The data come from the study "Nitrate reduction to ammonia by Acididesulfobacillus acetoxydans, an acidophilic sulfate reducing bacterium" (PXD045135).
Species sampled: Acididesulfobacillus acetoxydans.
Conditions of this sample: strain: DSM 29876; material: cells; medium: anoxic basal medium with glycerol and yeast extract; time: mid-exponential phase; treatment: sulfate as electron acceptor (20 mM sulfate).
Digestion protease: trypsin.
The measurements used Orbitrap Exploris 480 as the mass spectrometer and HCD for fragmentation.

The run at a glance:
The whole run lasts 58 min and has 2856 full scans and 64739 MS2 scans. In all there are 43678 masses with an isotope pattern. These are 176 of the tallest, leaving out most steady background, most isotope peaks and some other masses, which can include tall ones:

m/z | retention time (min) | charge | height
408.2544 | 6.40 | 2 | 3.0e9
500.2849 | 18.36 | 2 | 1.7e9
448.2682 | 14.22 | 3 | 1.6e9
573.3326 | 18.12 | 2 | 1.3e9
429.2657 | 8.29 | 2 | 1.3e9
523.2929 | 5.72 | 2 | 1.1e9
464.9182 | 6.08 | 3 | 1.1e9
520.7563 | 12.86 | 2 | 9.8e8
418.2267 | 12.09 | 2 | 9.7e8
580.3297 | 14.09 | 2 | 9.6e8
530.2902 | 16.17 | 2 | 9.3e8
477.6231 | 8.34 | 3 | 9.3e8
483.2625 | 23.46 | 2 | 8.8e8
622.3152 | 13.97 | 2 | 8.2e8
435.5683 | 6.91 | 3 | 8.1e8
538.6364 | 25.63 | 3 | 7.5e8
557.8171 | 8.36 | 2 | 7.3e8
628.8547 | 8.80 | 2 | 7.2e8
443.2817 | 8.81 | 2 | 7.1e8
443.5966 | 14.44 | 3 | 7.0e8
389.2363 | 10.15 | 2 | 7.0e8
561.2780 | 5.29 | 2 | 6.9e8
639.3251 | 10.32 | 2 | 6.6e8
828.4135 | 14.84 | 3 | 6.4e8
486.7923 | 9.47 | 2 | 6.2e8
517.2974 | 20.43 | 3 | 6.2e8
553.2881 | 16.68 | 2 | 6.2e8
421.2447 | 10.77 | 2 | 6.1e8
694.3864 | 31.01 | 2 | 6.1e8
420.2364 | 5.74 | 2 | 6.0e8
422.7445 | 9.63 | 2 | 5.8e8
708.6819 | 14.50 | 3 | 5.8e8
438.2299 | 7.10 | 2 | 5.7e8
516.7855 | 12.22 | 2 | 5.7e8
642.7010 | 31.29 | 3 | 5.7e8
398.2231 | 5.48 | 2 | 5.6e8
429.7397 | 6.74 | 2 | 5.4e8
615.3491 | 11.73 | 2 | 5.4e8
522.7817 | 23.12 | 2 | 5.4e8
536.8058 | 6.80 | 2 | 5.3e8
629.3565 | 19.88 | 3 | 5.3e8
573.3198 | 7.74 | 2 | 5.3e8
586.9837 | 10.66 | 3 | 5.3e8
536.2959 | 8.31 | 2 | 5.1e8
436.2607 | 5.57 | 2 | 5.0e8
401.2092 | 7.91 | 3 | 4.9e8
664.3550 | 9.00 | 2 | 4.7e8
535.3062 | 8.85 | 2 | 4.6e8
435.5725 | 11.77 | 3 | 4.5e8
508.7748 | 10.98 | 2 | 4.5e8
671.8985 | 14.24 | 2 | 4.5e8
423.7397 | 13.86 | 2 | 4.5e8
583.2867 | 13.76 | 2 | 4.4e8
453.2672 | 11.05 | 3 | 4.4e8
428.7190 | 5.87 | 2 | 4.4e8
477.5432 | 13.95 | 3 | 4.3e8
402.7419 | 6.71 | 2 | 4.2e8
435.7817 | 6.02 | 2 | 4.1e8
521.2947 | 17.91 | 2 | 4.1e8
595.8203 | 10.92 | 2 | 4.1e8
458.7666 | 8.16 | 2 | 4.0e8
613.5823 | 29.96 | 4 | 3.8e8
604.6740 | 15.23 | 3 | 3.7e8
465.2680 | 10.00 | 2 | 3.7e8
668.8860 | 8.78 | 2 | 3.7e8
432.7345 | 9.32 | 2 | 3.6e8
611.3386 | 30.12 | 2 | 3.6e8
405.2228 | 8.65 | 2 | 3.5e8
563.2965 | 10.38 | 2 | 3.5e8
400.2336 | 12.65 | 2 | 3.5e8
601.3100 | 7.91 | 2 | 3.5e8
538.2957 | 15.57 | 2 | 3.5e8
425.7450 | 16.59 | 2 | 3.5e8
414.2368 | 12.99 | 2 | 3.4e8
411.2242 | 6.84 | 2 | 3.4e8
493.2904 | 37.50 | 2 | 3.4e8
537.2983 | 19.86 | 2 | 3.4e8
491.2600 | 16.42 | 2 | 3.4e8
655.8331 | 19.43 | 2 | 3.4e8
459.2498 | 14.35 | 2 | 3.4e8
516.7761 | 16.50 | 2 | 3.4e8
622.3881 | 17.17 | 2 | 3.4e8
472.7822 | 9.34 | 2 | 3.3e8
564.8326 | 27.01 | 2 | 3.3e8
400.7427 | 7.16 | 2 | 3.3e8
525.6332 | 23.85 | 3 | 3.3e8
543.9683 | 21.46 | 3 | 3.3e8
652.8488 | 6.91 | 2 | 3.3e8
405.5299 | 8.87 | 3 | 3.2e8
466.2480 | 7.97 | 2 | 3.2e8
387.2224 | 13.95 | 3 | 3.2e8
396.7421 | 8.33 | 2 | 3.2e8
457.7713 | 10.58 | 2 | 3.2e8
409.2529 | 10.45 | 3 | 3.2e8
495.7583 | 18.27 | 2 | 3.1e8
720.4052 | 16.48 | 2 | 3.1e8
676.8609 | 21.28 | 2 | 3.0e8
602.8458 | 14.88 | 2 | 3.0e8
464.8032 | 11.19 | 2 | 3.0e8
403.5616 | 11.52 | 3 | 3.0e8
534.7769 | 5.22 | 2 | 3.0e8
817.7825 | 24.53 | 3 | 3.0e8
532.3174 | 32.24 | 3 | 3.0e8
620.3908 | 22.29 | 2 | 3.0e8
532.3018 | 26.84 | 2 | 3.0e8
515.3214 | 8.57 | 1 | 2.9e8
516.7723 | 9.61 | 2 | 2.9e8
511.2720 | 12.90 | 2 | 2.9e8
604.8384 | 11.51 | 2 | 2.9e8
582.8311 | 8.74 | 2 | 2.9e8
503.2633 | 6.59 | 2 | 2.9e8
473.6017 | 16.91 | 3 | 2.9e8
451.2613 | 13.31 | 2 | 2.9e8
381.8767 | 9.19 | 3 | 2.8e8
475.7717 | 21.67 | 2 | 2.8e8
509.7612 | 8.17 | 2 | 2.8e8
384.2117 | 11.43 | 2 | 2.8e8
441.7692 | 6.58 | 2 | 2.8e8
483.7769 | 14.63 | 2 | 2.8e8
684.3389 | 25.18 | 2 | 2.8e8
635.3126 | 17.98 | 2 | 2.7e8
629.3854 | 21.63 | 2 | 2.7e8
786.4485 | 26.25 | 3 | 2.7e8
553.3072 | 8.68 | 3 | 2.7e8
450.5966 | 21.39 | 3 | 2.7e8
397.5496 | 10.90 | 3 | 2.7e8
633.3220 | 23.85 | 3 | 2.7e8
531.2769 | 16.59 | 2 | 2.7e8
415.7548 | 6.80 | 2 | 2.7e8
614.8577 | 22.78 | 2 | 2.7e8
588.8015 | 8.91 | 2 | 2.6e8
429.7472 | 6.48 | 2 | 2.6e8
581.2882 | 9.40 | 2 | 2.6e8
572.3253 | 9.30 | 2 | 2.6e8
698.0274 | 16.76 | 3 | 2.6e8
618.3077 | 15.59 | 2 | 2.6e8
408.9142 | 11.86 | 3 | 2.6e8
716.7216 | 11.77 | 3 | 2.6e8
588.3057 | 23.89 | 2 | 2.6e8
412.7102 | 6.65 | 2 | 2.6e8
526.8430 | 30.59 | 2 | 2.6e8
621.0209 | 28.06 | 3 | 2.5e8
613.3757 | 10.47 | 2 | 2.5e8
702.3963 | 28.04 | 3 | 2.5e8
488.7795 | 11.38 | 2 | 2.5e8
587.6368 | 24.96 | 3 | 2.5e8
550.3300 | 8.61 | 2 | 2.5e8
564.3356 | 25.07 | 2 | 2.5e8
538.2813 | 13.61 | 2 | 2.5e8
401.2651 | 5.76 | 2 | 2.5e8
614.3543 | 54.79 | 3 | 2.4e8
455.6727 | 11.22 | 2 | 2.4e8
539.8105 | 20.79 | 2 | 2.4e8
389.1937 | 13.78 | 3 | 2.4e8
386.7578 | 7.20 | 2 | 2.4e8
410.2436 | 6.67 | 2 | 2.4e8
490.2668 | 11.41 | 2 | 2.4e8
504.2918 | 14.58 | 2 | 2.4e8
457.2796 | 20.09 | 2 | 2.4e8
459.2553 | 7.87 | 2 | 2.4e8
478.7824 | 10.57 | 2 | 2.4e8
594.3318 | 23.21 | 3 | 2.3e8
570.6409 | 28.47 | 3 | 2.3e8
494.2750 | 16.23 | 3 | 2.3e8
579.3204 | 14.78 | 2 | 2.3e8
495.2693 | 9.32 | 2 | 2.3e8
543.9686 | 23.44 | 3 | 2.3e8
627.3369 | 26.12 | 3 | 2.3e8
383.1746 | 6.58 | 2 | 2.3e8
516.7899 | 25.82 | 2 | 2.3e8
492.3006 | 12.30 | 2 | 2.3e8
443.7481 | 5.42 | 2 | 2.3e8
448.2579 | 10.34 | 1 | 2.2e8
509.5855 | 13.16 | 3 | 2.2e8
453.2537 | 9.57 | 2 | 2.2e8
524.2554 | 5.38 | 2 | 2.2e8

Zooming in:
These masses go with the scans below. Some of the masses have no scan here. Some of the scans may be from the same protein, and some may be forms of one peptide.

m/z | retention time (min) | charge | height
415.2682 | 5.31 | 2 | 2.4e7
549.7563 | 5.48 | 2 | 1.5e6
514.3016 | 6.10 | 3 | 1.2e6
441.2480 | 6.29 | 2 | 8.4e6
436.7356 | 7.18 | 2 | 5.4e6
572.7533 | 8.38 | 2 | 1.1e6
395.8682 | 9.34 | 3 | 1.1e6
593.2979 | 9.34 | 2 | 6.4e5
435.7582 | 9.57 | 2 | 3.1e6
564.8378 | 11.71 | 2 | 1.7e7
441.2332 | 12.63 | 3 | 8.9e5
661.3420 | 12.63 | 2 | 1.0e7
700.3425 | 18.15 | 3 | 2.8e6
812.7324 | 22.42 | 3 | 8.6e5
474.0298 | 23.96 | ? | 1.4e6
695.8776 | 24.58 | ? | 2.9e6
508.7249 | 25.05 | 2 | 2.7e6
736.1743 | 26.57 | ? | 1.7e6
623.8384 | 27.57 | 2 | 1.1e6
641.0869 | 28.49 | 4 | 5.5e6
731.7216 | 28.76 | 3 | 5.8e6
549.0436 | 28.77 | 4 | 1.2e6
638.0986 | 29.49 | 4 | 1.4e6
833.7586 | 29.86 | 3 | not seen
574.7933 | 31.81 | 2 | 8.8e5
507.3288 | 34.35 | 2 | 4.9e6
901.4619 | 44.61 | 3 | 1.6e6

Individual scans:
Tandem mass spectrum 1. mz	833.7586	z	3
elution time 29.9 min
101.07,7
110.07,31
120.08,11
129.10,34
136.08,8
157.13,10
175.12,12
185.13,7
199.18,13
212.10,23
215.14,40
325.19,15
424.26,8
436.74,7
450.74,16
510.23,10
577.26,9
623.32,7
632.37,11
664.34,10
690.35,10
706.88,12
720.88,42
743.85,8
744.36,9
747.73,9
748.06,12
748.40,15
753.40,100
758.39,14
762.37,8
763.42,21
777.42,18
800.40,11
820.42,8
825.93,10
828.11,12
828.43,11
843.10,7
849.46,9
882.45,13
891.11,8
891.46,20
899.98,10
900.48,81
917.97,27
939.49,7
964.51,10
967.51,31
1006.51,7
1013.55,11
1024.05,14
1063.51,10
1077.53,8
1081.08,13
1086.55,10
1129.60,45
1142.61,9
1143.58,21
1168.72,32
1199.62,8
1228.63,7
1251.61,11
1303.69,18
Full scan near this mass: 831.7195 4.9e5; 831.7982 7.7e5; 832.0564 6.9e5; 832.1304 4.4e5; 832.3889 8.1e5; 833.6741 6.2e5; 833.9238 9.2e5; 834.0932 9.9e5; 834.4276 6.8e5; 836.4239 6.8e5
Assignment: SAVHDIGSAKDFEELPLLEGESR
Confidence: high, 90%
Source protein: Threonylcarbamoyladenosine tRNA methylthiotransferase MtaB (DEACI_1268, A0A8S0X7Q8)
Marked peaks:
110.07 → imm H
120.08 → imm F
175.12 → y1
450.74 → y8^2
510.23 → b5
577.26 → y5
623.32 → b6
690.35 → y6
743.85 → b14^2
744.36 → b14^2+i
758.39 → y13-18^2
800.40 → b15^2
882.45 → y8-18
900.48 → y8
1013.55 → y9
1063.51 → b11-18
1142.61 → y10
1228.63 → b12

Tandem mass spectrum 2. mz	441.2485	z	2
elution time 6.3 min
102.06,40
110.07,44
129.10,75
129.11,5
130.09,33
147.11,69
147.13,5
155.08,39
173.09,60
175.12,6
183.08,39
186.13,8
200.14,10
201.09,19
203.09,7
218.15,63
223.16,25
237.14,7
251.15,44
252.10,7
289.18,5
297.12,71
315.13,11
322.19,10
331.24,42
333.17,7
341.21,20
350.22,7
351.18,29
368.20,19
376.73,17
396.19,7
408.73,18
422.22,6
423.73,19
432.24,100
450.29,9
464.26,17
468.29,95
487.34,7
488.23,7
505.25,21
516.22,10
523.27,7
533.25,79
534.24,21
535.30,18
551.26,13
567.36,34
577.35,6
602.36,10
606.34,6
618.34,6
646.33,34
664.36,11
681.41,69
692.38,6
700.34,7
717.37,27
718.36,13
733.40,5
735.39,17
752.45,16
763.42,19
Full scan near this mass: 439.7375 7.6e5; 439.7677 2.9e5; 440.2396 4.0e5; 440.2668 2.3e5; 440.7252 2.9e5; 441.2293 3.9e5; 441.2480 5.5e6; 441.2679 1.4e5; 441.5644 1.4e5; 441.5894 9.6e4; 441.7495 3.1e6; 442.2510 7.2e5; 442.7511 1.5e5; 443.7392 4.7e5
Assignment: EANVHIAK
Confidence: very high, 99%
Source protein: UvrB/UvrC protein (DEACI_0690, A0A8S0WW49)
Marked peaks:
102.06 → a1
110.07 → imm H
129.10 → y1-18
130.09 → y1-17
147.11 → y1
173.09 → a2
183.08 → b2-18
200.14 → y2-18
201.09 → b2
218.15 → y2
223.16 → int(HI-28)
237.14 → int(VH)
251.15 → int(HI)
297.12 → b3-18
315.13 → b3
322.19 → int(HIA)
331.24 → y3
341.21 → y6^2
368.20 → b7^2
376.73 → y7^2
396.19 → b4-18
422.22 → int(ANVH)
432.24 → prec-18^2
450.29 → y4-18
464.26 → int(NVHI)
468.29 → y4
523.27 → a5
533.25 → b5-18
551.26 → b5
567.36 → y5
646.33 → b6-18
681.41 → y6
717.37 → b7-18
735.39 → b7
752.45 → y7

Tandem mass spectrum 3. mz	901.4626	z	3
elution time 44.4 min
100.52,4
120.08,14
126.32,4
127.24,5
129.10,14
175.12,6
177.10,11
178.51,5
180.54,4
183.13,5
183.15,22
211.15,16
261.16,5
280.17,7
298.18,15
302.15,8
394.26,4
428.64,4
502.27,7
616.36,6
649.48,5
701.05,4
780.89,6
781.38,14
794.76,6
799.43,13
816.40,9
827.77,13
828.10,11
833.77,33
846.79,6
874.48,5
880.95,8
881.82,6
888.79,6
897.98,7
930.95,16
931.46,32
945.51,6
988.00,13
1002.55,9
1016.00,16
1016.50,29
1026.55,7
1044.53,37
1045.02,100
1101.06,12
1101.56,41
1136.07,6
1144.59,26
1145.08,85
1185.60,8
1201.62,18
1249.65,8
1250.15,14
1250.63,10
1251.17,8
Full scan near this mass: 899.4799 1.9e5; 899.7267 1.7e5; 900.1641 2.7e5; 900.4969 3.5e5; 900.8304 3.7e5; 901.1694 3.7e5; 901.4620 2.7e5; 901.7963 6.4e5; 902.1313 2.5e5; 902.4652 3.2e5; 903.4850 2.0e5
Assignment: GFPLSLGGLTQAPYDTLGDYFRGTR
Confidence: very high, 99%
Source protein: Uroporphyrinogen decarboxylase (DEACI_1425, A0A8S0WF84)
Marked peaks:
120.08 → imm F
175.12 → y1
177.10 → a2
280.17 → int(PLS-18)
298.18 → int(PLS)
302.15 → b3
502.27 → b5
780.89 → y13^2
799.43 → y6
816.40 → y14^2
930.95 → y16^2
1016.00 → y18^2
1016.50 → y18^2+i
1044.53 → y19^2
1101.06 → y20^2
1136.07 → y21-17^2
1144.59 → y21^2
1185.60 → y10
1249.65 → y23^2
1250.15 → y23^2+i

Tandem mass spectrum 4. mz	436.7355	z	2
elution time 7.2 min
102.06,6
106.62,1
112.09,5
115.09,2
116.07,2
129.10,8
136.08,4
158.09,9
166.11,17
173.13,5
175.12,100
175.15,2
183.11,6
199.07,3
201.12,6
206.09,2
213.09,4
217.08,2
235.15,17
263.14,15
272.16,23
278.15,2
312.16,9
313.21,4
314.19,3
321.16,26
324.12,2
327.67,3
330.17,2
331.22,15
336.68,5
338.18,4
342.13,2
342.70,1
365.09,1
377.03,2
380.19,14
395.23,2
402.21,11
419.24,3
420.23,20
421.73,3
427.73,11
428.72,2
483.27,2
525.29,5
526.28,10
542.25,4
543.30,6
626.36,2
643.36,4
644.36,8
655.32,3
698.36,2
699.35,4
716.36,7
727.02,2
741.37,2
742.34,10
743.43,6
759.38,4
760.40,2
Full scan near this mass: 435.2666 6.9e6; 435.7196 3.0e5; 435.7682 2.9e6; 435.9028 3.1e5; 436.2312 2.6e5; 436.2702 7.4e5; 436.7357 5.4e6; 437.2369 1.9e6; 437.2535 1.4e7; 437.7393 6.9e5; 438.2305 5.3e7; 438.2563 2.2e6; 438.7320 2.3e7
Assignment: LSEPDRR
Confidence: very high, 98%
Source protein: AsnC protein (DEACI_1966, A0A8S0WGX5)
Marked peaks:
102.06 → imm E
112.09 → imm R-17
158.09 → y1-17
173.13 → a2
175.12 → y1
183.11 → b2-18
199.07 → int(SE-18)
201.12 → b2
213.09 → int(PD)
217.08 → int(SE)
272.16 → y4^2
312.16 → b3-18
313.21 → y2-18
314.19 → y2-17
324.12 → int(EPD-18)
327.67 → y5-18^2
330.17 → b3
331.22 → y2
336.68 → y5^2
342.13 → int(EPD)
380.19 → y6^2
427.73 → prec-18^2
525.29 → y4-18
526.28 → y4-17
542.25 → b5
543.30 → y4
655.32 → y5-17
741.37 → y6-18
759.38 → y6

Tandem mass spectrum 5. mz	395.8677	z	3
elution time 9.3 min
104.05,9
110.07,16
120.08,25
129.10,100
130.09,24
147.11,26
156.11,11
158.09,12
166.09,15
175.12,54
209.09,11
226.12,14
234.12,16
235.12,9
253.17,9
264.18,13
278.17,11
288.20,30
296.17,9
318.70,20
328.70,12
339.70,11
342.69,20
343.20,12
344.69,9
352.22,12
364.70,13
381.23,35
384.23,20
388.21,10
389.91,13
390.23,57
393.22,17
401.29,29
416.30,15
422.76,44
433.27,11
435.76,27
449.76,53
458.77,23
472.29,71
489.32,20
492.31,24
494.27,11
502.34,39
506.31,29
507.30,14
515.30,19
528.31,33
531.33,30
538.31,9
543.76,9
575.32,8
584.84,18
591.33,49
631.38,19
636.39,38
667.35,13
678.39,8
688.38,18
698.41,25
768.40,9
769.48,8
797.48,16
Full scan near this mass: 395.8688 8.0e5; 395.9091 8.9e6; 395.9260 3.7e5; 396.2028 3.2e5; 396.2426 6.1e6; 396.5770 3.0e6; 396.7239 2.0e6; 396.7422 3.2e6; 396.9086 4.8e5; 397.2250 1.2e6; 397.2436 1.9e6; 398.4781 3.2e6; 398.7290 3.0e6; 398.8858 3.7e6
Assignment: VM[Oxidation]NPHPFTAR
Confidence: high, 90%
Source protein: Mannose-1-phosphate guanyltransferase (DEACI_2049, A0A8S0WA67)
Marked peaks:
104.05 → imm M
110.07 → imm H
120.08 → imm F
158.09 → y1-17
175.12 → y1
296.17 → y5^2
364.70 → y6^2
494.27 → y4
543.76 → y9^2
591.33 → y5

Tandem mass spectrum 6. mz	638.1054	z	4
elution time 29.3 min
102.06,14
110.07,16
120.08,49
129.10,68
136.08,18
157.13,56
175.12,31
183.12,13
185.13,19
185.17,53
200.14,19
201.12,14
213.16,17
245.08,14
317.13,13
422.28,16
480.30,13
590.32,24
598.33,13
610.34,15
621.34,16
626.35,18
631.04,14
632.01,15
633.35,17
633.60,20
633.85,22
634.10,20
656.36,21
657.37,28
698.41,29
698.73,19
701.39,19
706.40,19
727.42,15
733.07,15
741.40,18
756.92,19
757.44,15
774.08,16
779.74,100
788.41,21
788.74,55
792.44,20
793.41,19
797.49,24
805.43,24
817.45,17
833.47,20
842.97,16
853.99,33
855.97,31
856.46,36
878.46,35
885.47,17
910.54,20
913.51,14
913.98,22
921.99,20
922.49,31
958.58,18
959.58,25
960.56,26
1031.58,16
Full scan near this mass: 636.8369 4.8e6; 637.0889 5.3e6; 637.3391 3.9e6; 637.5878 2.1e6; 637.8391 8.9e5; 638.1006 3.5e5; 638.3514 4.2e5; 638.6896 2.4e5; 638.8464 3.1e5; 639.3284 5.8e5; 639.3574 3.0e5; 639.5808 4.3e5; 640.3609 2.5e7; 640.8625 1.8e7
Assignment: VIDESDALTNKLYDEIRAKTVR
Confidence: high, 90%
Source protein: Universal stress protein UspA-like protein (DEACI_0472, A0A8S0VVN4)
Marked peaks:
102.06 → imm E
136.08 → imm Y
175.12 → y1
185.17 → a2
213.16 → b2
422.28 → y7^2
631.04 → y16^3
633.60 → prec-18^4
633.85 → prec-17^4
634.10 → prec-17^4+i
741.40 → y19^3
779.74 → y20^3
792.44 → b21^3
817.45 → y21^3
853.99 → y14^2
910.54 → y15^2

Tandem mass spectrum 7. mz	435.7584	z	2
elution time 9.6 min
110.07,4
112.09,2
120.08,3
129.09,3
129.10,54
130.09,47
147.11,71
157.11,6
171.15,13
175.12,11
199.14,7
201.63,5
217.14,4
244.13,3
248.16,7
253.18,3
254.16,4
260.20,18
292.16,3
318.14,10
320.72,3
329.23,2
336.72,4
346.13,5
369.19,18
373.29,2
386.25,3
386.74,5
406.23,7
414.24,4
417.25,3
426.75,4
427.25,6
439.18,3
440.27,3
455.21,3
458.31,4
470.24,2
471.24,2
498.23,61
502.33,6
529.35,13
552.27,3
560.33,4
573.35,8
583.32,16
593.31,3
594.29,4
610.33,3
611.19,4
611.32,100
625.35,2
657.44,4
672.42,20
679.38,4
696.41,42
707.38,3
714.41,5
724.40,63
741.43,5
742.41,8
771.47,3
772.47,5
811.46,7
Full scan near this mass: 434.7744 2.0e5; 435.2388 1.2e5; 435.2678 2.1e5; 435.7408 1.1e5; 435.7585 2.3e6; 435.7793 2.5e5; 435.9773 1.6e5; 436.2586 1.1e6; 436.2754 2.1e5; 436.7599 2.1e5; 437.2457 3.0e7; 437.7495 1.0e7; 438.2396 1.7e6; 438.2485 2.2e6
Assignment: RPDELLK
Confidence: very high, 99%
Source protein: Uroporphyrinogen decarboxylase (DEACI_1425, A0A8S0WF84)
Marked peaks:
112.09 → imm R-17
129.10 → y1-18
130.09 → y1-17
147.11 → y1
254.16 → b2
260.20 → y2
369.19 → b3
373.29 → y3
426.75 → prec-18^2
427.25 → prec-17^2
455.21 → int(PDEL)
470.24 → a4
471.24 → int(DELL)
498.23 → b4
502.33 → y4
583.32 → a5
593.31 → b5-18
594.29 → b5-17
611.32 → b5
696.41 → a6
707.38 → b6-17
714.41 → y6
724.40 → b6

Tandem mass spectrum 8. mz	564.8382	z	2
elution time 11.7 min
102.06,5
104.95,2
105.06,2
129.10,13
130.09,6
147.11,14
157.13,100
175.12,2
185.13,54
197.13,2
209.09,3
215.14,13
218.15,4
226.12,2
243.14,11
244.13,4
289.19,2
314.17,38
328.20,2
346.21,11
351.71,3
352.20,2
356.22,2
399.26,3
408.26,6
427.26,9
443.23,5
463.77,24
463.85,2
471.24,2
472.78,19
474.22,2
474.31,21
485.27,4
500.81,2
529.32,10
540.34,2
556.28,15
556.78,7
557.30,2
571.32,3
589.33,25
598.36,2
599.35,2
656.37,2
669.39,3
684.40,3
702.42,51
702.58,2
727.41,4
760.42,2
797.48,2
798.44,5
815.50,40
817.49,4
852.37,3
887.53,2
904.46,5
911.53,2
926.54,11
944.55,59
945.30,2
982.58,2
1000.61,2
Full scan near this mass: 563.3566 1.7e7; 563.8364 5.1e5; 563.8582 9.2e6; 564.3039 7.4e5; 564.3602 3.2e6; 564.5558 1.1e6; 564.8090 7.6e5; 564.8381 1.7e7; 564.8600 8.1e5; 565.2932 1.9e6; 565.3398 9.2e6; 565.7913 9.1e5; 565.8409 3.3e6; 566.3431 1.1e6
Assignment: AIEIIDKGAAK
Confidence: very high, 99%
Source protein: Mannose-1-phosphate guanyltransferase (DEACI_2049, A0A8S0WA67)
Marked peaks:
102.06 → imm E
129.10 → y1-18
130.09 → y1-17
147.11 → y1
157.13 → a2
185.13 → b2
215.14 → int(IE-28)
218.15 → y2
243.14 → int(IE)
244.13 → int(DK)
289.19 → y3
314.17 → b3
328.20 → y4-18
346.21 → y4
351.71 → y7^2
356.22 → int(IEI)
399.26 → a4
408.26 → y8^2
427.26 → b4
463.77 → y9-18^2
471.24 → int(EIID)
472.78 → y9^2
474.31 → y5
529.32 → y10^2
540.34 → b5
571.32 → y6-18
589.33 → y6
702.42 → y7
815.50 → y8
911.53 → b9
926.54 → y9-18
944.55 → y9

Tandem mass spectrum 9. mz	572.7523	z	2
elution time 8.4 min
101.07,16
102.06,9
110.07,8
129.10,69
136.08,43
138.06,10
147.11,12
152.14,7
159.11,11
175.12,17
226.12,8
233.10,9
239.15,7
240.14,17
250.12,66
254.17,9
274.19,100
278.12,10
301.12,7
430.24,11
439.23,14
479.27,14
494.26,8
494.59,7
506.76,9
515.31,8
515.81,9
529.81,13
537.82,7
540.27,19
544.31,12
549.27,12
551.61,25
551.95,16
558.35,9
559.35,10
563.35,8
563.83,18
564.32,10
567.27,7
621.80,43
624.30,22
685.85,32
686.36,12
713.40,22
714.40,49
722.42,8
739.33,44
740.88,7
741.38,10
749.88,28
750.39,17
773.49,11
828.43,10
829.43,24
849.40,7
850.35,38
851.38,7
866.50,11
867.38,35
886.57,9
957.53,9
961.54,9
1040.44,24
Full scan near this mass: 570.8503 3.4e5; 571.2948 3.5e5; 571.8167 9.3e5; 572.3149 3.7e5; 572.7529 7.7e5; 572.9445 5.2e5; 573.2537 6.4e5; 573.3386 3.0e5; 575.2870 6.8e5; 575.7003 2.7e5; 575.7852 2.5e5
Assignment: NYQDGQYEK
Confidence: very high, 99%
Source protein: Aldehyde ferredoxin oxidoreductase (DEACI_1279, A0A8S0XB11)
Marked peaks:
101.07 → imm Q
102.06 → imm E
129.10 → y1-18
136.08 → imm Y
147.11 → y1
250.12 → a2
278.12 → b2
439.23 → y3
549.27 → y4-18
567.27 → y4
624.30 → y5
739.33 → y6
850.35 → y7-17
867.38 → y7

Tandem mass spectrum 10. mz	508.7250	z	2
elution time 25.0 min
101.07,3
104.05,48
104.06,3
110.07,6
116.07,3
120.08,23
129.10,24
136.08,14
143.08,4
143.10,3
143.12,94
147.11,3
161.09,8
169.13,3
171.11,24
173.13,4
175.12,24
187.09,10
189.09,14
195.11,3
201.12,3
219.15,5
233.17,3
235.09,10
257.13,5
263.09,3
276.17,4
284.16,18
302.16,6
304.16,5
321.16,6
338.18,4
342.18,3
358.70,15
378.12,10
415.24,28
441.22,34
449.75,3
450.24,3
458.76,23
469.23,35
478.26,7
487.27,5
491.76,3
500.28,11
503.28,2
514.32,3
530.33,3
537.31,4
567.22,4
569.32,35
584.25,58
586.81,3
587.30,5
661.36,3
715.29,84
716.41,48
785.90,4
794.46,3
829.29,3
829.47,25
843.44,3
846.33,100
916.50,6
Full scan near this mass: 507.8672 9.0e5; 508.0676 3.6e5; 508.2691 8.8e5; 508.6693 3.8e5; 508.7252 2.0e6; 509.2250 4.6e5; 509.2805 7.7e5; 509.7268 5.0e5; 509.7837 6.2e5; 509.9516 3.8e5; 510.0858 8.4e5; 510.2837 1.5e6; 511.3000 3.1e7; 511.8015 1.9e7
Assignment: GIMMDMYR
Confidence: very high, 99%
Source protein: Uroporphyrinogen decarboxylase (DEACI_1425, A0A8S0WF84)
Marked peaks:
104.05 → imm M
136.08 → imm Y
143.12 → a2
171.11 → b2
175.12 → y1
235.09 → int(MM-28)
263.09 → int(MM)
321.16 → y2-17
338.18 → y2
378.12 → int(MMD)
469.23 → y3
567.22 → y4-17
584.25 → y4
715.29 → y5
846.33 → y6

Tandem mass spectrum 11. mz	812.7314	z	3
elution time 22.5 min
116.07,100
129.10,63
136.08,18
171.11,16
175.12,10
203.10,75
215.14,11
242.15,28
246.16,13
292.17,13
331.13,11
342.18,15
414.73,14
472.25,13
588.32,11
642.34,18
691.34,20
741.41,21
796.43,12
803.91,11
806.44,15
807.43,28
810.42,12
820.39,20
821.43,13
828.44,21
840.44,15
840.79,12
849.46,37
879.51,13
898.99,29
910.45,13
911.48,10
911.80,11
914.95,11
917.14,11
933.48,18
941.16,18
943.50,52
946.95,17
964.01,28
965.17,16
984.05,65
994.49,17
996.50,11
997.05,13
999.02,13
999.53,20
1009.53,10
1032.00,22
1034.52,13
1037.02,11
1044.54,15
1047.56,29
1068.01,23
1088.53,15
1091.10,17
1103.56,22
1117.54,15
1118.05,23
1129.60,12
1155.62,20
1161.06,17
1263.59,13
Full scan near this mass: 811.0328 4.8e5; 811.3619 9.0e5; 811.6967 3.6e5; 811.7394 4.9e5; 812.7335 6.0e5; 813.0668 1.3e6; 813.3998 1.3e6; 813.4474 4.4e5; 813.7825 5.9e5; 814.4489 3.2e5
Assignment: YKQDGVELTGGDETPQRLM[Oxidation]VSP
Confidence: very high, 99%
Source protein: AsnC protein (DEACI_1966, A0A8S0WGX5)
Marked peaks:
116.07 → y1
136.08 → imm Y
203.10 → y2
292.17 → b2
331.13 → int(TGGD)
414.73 → y7-18^2
472.25 → y8^2
642.34 → int(PQRLM[Oxidation])
691.34 → b6
741.41 → int(PQRLM[Oxidation]V)
820.39 → b7
828.44 → y7-18
933.48 → b8
943.50 → y8
994.49 → b18^2
1034.52 → b9
1044.54 → y9
1068.01 → b19^2
1117.54 → b20^2
1118.05 → b20^2+i
1161.06 → b21^2
1263.59 → b12

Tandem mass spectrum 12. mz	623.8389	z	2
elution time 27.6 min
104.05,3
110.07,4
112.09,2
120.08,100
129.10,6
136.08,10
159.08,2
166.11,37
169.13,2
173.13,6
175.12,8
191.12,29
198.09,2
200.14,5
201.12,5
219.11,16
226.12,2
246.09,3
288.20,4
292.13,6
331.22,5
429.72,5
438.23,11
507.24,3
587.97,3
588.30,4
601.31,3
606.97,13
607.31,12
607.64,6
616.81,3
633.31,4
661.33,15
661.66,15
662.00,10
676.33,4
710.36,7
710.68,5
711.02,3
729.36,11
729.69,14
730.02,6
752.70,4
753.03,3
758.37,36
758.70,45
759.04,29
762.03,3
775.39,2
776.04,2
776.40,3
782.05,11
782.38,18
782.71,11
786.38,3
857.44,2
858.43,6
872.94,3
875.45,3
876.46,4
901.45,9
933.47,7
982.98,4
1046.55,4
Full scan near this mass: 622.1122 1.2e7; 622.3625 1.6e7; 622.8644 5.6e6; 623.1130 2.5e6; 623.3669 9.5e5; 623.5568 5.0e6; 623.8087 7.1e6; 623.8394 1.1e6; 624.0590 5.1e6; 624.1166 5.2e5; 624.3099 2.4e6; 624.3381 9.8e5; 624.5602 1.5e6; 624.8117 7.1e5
Assignment: SLLGTVTDGDIR
Confidence: high, 90%
Source protein: Mannose-1-phosphate guanyltransferase (DEACI_2049, A0A8S0WA67)
Marked peaks:
112.09 → imm R-17
173.13 → a2
175.12 → y1
201.12 → b2
288.20 → y2
429.72 → y8-18^2
676.33 → y6
758.37 → y7-17
775.39 → y7
858.43 → y8-18
876.46 → y8
933.47 → y9
1046.55 → y10

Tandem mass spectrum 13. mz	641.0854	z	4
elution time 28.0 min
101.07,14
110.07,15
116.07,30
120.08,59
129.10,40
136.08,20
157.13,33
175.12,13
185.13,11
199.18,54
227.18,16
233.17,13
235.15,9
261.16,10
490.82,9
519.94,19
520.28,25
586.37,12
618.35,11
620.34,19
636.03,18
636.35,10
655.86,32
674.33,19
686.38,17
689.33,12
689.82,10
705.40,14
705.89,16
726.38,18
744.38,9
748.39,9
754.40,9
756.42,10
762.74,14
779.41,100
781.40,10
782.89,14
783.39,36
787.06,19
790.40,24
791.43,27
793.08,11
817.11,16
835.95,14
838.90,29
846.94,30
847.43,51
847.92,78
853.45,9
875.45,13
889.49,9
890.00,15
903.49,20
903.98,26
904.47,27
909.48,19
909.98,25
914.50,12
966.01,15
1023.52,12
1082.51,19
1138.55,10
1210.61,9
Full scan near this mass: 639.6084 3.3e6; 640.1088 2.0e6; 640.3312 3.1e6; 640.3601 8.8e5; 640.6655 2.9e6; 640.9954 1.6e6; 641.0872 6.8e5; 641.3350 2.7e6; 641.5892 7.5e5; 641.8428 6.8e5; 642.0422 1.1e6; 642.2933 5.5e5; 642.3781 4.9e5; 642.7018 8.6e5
Assignment: QSGNPFIFIPLHKGSDKFMNQR
Confidence: high, 90%
Source protein: Uroporphyrinogen decarboxylase (DEACI_1425, A0A8S0WF84)
Marked peaks:
101.07 → a1
110.07 → imm H
120.08 → imm F
175.12 → y1
519.94 → y13^3
520.28 → y13^3+i
674.33 → y11^2
744.38 → b7
779.41 → y13^2
835.95 → y14^2
909.48 → y15^2
966.01 → y16^2
1082.51 → y9
1210.61 → y10

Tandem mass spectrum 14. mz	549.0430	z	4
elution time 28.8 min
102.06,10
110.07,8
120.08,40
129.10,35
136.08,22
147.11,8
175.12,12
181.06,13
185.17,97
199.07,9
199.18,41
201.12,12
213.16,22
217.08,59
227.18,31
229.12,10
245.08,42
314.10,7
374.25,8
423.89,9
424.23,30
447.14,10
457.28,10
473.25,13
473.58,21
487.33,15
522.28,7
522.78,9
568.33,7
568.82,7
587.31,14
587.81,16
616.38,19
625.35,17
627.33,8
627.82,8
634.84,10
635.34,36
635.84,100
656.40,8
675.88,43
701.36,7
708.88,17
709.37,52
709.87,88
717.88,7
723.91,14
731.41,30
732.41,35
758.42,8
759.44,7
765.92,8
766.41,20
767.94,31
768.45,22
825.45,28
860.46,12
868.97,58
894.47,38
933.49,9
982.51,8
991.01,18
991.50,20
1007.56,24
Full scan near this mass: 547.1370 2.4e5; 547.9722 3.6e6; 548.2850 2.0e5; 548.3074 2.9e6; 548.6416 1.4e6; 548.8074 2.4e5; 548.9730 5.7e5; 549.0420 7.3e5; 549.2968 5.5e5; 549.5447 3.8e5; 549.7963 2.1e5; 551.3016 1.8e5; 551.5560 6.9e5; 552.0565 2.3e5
Relative to scan 6, this peptide measures about 356.25 Da lighter. The peaks in common include that scan's b2. Shifted by that mass, divided by the ion's charge: that scan's y14^2 to 675.88 (y11^2 here), y15^2 to 732.41 (y12^2 here).
Assignment: VIDESDALTNKLYDEIRAK
Confidence: very high, 99%
Source protein: Universal stress protein UspA-like protein (DEACI_0472, A0A8S0VVN4)
Marked peaks:
102.06 → imm E
129.10 → y1-18
136.08 → imm Y
147.11 → y1
185.17 → a2
201.12 → y2-17
213.16 → b2
374.25 → y3
447.14 → int(DESD)
457.28 → int(LTNK)
487.33 → y4
568.33 → y9^2
616.38 → y5
625.35 → y10^2
675.88 → y11^2
723.91 → y12-17^2
731.41 → y6
732.41 → y12^2
759.44 → y13-17^2
767.94 → y13^2
825.45 → y14^2
860.46 → y15-17^2
868.97 → y15^2
894.47 → y7
933.49 → y16^2
991.01 → y17^2
1007.56 → y8

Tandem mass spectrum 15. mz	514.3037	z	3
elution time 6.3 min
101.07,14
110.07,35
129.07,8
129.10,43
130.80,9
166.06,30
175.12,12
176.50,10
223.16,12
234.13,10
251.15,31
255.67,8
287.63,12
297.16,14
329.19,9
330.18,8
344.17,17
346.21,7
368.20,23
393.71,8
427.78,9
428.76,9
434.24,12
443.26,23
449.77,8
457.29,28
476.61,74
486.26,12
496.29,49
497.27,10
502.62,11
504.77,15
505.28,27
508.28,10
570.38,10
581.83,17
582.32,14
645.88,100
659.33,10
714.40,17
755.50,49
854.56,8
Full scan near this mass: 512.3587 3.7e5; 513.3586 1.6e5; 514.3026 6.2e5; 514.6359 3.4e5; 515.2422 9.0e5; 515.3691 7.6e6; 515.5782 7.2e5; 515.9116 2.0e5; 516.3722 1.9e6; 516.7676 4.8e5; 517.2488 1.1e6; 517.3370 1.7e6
Assignment: IHGGGQHVGKIPGRK
Confidence: high, 90%
Source protein: UvrB/UvrC protein (DEACI_0690, A0A8S0WW49)
Marked peaks:
101.07 → imm Q
110.07 → imm H
129.10 → y1-18
223.16 → a2
251.15 → b2
344.17 → b7^2
393.71 → b8^2
427.78 → y8^2
457.29 → y4
476.61 → y14^3
486.26 → b10^2
570.38 → y5
582.32 → b12-18^2
645.88 → y13^2
714.40 → y14^2
755.50 → y7
854.56 → y8

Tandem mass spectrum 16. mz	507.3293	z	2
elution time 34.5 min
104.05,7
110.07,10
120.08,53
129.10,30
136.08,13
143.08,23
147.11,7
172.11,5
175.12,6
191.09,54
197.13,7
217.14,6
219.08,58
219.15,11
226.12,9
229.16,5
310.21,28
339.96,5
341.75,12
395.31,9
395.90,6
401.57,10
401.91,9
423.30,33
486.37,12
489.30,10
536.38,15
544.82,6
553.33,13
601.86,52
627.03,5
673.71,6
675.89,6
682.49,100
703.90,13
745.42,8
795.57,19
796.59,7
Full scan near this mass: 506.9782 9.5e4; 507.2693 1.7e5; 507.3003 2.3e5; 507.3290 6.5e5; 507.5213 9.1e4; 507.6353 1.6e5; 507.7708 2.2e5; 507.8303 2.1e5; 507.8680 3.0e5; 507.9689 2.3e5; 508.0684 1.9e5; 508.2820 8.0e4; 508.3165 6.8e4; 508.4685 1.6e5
Assignment: SMIPVLLIK
Confidence: very high, 98%
Source protein: Universal stress protein UspA-like protein (DEACI_0472, A0A8S0VVN4)
Marked peaks:
104.05 → imm M
129.10 → y1-18
147.11 → y1
191.09 → a2
219.08 → b2
310.21 → int(IPV)
341.75 → y6^2
423.30 → int(IPVL)
486.37 → y4
536.38 → int(PVLLI)
682.49 → y6
795.57 → y7

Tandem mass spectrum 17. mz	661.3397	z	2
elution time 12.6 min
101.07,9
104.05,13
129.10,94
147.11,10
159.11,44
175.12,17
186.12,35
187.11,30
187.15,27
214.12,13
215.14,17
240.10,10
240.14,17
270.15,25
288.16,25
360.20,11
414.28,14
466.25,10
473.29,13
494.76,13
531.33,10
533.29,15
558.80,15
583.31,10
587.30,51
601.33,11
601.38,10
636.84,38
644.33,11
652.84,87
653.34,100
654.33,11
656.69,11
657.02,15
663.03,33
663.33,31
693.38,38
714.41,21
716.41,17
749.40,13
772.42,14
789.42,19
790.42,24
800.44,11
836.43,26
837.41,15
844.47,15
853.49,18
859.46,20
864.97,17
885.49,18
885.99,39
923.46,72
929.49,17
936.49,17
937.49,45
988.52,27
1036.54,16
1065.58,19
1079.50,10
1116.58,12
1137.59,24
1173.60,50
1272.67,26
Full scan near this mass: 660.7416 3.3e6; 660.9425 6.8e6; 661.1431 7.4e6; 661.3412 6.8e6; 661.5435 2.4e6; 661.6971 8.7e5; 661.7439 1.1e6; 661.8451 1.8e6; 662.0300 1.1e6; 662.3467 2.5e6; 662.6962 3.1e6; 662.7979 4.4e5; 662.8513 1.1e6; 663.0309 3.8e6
Assignment: QEKFEEAAITR
Confidence: high, 90%
Source protein: UvrB/UvrC protein (DEACI_0690, A0A8S0WW49)
Marked peaks:
101.07 → a1
175.12 → y1
240.10 → b2-18
531.33 → y5
789.42 → y7
936.49 → y8

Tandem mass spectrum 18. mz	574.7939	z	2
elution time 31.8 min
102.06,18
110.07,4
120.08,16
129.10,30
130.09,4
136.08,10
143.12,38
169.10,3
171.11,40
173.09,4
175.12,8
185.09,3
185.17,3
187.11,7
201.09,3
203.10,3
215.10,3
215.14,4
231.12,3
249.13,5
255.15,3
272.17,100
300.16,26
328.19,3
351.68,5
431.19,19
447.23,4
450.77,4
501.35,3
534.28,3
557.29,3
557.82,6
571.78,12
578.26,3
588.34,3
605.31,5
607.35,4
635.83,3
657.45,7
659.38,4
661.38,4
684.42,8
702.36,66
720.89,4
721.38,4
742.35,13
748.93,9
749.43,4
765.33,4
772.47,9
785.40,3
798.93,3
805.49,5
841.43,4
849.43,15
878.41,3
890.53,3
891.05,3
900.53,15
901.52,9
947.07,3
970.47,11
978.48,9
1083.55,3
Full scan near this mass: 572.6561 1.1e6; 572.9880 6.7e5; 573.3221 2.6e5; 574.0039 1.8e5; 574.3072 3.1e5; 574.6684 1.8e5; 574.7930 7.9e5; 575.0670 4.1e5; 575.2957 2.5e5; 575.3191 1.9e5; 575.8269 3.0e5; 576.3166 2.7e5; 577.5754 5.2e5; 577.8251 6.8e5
Assignment: GLEFPAFDPR
Confidence: very high, 99%
Source protein: Aldehyde ferredoxin oxidoreductase (DEACI_1279, A0A8S0XB11)
Marked peaks:
102.06 → imm E
120.08 → imm F
143.12 → a2
169.10 → int(PA)
171.11 → b2
175.12 → y1
255.15 → y2-17
272.17 → y2
300.16 → b3
351.68 → y6^2
431.19 → int(PAFD)
447.23 → b4
534.28 → y4
605.31 → y5
702.36 → y6
849.43 → y7
978.48 → y8

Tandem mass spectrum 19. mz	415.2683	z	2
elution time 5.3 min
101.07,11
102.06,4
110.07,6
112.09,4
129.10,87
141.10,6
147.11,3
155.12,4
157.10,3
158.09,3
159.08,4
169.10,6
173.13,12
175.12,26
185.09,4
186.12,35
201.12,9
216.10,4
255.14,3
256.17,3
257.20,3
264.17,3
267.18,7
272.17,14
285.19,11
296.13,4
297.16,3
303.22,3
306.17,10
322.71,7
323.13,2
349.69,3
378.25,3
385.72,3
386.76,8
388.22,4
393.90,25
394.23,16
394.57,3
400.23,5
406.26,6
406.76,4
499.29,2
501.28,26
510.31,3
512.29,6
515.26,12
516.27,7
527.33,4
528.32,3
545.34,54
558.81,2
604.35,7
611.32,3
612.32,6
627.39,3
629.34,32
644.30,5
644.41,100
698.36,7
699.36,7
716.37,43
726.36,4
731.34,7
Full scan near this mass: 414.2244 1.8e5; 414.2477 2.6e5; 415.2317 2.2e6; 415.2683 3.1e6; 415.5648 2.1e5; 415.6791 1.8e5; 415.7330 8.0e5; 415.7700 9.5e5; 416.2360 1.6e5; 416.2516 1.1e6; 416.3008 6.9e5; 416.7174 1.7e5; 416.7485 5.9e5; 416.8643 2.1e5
Assignment: GKVELKR
Confidence: very high, 98%
Source protein: UvrB/UvrC protein (DEACI_0690, A0A8S0WW49)
Marked peaks:
102.06 → imm E
112.09 → imm R-17
158.09 → y1-17
169.10 → b2-17
175.12 → y1
186.12 → b2
257.20 → a3
267.18 → b3-18
285.19 → b3
303.22 → y2
322.71 → y5^2
378.25 → y6-17^2
386.76 → y6^2
406.26 → prec-18^2
406.76 → prec-17^2
527.33 → b5
528.32 → y4-17
545.34 → y4
627.39 → y5-17
644.41 → y5

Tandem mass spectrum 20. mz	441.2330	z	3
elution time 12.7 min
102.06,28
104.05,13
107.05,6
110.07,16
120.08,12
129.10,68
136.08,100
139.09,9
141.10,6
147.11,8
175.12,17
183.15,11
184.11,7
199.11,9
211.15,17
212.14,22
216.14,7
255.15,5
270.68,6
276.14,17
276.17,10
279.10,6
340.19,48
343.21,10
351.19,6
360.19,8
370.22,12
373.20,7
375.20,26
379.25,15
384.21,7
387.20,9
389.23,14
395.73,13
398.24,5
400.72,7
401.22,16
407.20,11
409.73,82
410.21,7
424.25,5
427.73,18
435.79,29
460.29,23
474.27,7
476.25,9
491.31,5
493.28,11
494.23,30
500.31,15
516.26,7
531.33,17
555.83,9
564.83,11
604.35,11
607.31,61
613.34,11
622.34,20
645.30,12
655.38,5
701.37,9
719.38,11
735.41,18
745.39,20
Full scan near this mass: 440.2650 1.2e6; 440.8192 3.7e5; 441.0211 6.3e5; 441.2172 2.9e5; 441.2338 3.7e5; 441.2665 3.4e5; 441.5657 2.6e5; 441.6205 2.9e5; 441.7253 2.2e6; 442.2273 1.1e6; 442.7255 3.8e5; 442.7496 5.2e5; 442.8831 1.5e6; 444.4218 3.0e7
Assignment: QEKFEEAAITR
Confidence: high, 90%
Source protein: UvrB/UvrC protein (DEACI_0690, A0A8S0WW49)
Marked peaks:
102.06 → imm E
120.08 → imm F
175.12 → y1
276.17 → y2
460.29 → y4
516.26 → b4-17
531.33 → y5
645.30 → b5-17

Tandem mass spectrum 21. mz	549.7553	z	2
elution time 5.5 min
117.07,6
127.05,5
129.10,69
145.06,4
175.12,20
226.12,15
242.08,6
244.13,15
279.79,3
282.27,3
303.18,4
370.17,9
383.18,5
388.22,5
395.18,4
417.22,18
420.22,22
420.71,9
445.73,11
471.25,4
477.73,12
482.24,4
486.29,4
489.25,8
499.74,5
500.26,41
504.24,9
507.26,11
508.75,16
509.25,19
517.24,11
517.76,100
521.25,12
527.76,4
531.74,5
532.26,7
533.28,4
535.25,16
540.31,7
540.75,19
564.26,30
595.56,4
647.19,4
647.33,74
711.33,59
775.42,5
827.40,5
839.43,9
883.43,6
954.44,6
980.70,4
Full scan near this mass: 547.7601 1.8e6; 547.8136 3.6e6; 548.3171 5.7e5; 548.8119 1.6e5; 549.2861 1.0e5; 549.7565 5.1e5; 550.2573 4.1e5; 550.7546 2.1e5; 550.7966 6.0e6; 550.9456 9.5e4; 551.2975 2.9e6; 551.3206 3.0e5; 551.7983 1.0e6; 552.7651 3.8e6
Assignment: GSDKFM[Oxidation]NQR
Confidence: very high, 99%
Source protein: Uroporphyrinogen decarboxylase (DEACI_1425, A0A8S0WF84)
Marked peaks:
117.07 → a2
127.05 → b2-18
145.06 → b2
175.12 → y1
242.08 → b3-18
303.18 → y2
370.17 → b4-18
388.22 → y6-64^2
417.22 → y3
420.22 → y6^2
477.73 → y7^2
489.25 → y8-64^2
500.26 → y4-64
507.26 → a5
517.24 → b5-18
517.76 → prec-64^2
521.25 → y8^2
535.25 → b5
540.75 → prec-18^2
564.26 → y4
647.33 → y5-64
711.33 → y5
775.42 → y6-64
839.43 → y6

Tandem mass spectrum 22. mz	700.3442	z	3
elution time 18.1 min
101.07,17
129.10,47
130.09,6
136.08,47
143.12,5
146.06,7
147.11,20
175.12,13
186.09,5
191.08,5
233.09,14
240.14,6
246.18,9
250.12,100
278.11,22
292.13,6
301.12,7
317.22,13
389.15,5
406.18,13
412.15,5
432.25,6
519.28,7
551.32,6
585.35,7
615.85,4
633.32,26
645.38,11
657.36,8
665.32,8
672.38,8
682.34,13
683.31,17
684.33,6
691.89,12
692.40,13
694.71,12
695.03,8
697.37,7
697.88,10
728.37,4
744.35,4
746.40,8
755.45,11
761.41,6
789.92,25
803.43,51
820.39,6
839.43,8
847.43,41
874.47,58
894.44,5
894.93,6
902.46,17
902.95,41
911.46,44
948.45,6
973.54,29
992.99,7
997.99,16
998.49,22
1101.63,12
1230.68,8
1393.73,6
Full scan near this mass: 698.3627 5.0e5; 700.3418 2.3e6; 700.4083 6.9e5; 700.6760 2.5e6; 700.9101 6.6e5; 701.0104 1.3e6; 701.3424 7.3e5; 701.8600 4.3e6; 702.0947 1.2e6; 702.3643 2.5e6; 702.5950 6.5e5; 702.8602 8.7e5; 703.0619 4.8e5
Against scan 9, the neutral mass is about 954.52 Da heavier. Shared peaks include that scan's b2 and y1. Moved by the same mass: scan 9's y3 to 1393.73 (y13 here).
Assignment: NYQDGQYEKVAGINSDAVK
Confidence: very high, 99%
Source protein: Aldehyde ferredoxin oxidoreductase (DEACI_1279, A0A8S0XB11)
Marked peaks:
101.07 → imm Q
129.10 → y1-18
130.09 → y1-17
136.08 → imm Y
147.11 → y1
186.09 → int(GQ)
246.18 → y2
250.12 → a2
278.11 → b2
292.13 → int(YQ)
301.12 → int(QDG)
317.22 → y3
389.15 → b3-17
406.18 → b3
432.25 → y4
519.28 → y5
551.32 → y11^2
615.85 → y12^2
633.32 → y6
697.37 → y13^2
697.88 → y13^2+i
746.40 → y7
761.41 → y14^2
789.92 → y15^2
803.43 → y8
847.43 → y16^2
874.47 → y9
902.46 → y17-18^2
902.95 → y17-17^2
911.46 → y17^2
973.54 → y10
992.99 → y18^2
1101.63 → y11
1230.68 → y12
1393.73 → y13

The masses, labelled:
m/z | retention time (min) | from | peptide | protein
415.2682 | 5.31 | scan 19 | GKVELKR | UvrB/UvrC protein (A0A8S0WW49)
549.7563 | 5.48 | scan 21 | GSDKFM[Oxidation]NQR | Uroporphyrinogen decarboxylase (A0A8S0WF84)
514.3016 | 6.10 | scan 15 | IHGGGQHVGKIPGRK | UvrB/UvrC protein (A0A8S0WW49)
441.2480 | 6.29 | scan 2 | EANVHIAK | UvrB/UvrC protein (A0A8S0WW49)
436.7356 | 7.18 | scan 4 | LSEPDRR | AsnC protein (A0A8S0WGX5)
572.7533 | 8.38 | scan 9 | NYQDGQYEK | Aldehyde ferredoxin oxidoreductase (A0A8S0XB11)
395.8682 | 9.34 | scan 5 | VM[Oxidation]NPHPFTAR | Mannose-1-phosphate guanyltransferase (A0A8S0WA67)
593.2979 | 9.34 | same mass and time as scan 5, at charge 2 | VM[Oxidation]NPHPFTAR | Mannose-1-phosphate guanyltransferase (A0A8S0WA67)
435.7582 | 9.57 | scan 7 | RPDELLK | Uroporphyrinogen decarboxylase (A0A8S0WF84)
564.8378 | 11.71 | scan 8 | AIEIIDKGAAK | Mannose-1-phosphate guanyltransferase (A0A8S0WA67)
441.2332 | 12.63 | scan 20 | QEKFEEAAITR | UvrB/UvrC protein (A0A8S0WW49)
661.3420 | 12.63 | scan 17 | QEKFEEAAITR | UvrB/UvrC protein (A0A8S0WW49)
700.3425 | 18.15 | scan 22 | NYQDGQYEKVAGINSDAVK | Aldehyde ferredoxin oxidoreductase (A0A8S0XB11)
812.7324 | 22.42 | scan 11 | YKQDGVELTGGDETPQRLM[Oxidation]VSP | AsnC protein (A0A8S0WGX5)
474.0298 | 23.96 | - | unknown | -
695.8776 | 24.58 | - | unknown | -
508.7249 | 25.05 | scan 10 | GIMMDMYR | Uroporphyrinogen decarboxylase (A0A8S0WF84)
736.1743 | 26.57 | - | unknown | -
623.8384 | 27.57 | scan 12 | SLLGTVTDGDIR | Mannose-1-phosphate guanyltransferase (A0A8S0WA67)
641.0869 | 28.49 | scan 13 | QSGNPFIFIPLHKGSDKFMNQR | Uroporphyrinogen decarboxylase (A0A8S0WF84)
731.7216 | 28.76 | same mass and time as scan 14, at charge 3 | VIDESDALTNKLYDEIRAK | Universal stress protein UspA-like protein (A0A8S0VVN4)
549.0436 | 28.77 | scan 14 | VIDESDALTNKLYDEIRAK | Universal stress protein UspA-like protein (A0A8S0VVN4)
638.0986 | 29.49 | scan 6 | VIDESDALTNKLYDEIRAKTVR | Universal stress protein UspA-like protein (A0A8S0VVN4)
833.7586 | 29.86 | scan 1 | SAVHDIGSAKDFEELPLLEGESR | Threonylcarbamoyladenosine tRNA methylthiotransferase MtaB (A0A8S0X7Q8)
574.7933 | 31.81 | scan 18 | GLEFPAFDPR | Aldehyde ferredoxin oxidoreductase (A0A8S0XB11)
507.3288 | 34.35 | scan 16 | SMIPVLLIK | Universal stress protein UspA-like protein (A0A8S0VVN4)
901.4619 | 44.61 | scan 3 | GFPLSLGGLTQAPYDTLGDYFRGTR | Uroporphyrinogen decarboxylase (A0A8S0WF84)

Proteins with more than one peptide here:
- Scans 2, 15, 17, 19 and 20: 4 peptides of UvrB/UvrC protein (DEACI_0690, A0A8S0WW49). These scans cover residues 10-17, 107-121, 127-133 and 144-154 of its 166 residues.
- Scans 3, 7, 10, 13 and 21: 5 peptides of Uroporphyrinogen decarboxylase (DEACI_1425, A0A8S0WF84). These scans cover residues 202-241 and 260-281 of its 413 residues.
- Scans 4 and 11: 2 peptides of AsnC protein (DEACI_1966, A0A8S0WGX5). These scans cover residues 2-8 and 144-165 of its 165 residues.
- Scans 5, 8 and 12: 3 peptides of Mannose-1-phosphate guanyltransferase (DEACI_2049, A0A8S0WA67). These scans cover residues 18-28, 38-49 and 65-74 of its 356 residues.
- Scans 6, 14 and 16: 3 peptides of Universal stress protein UspA-like protein (DEACI_0472, A0A8S0VVN4). These scans cover residues 73-94 and 159-167 of its 177 residues.
- Scans 9, 18 and 22: 3 peptides of Aldehyde ferredoxin oxidoreductase (DEACI_1279, A0A8S0XB11). These scans cover residues 259-277 and 412-421 of its 599 residues.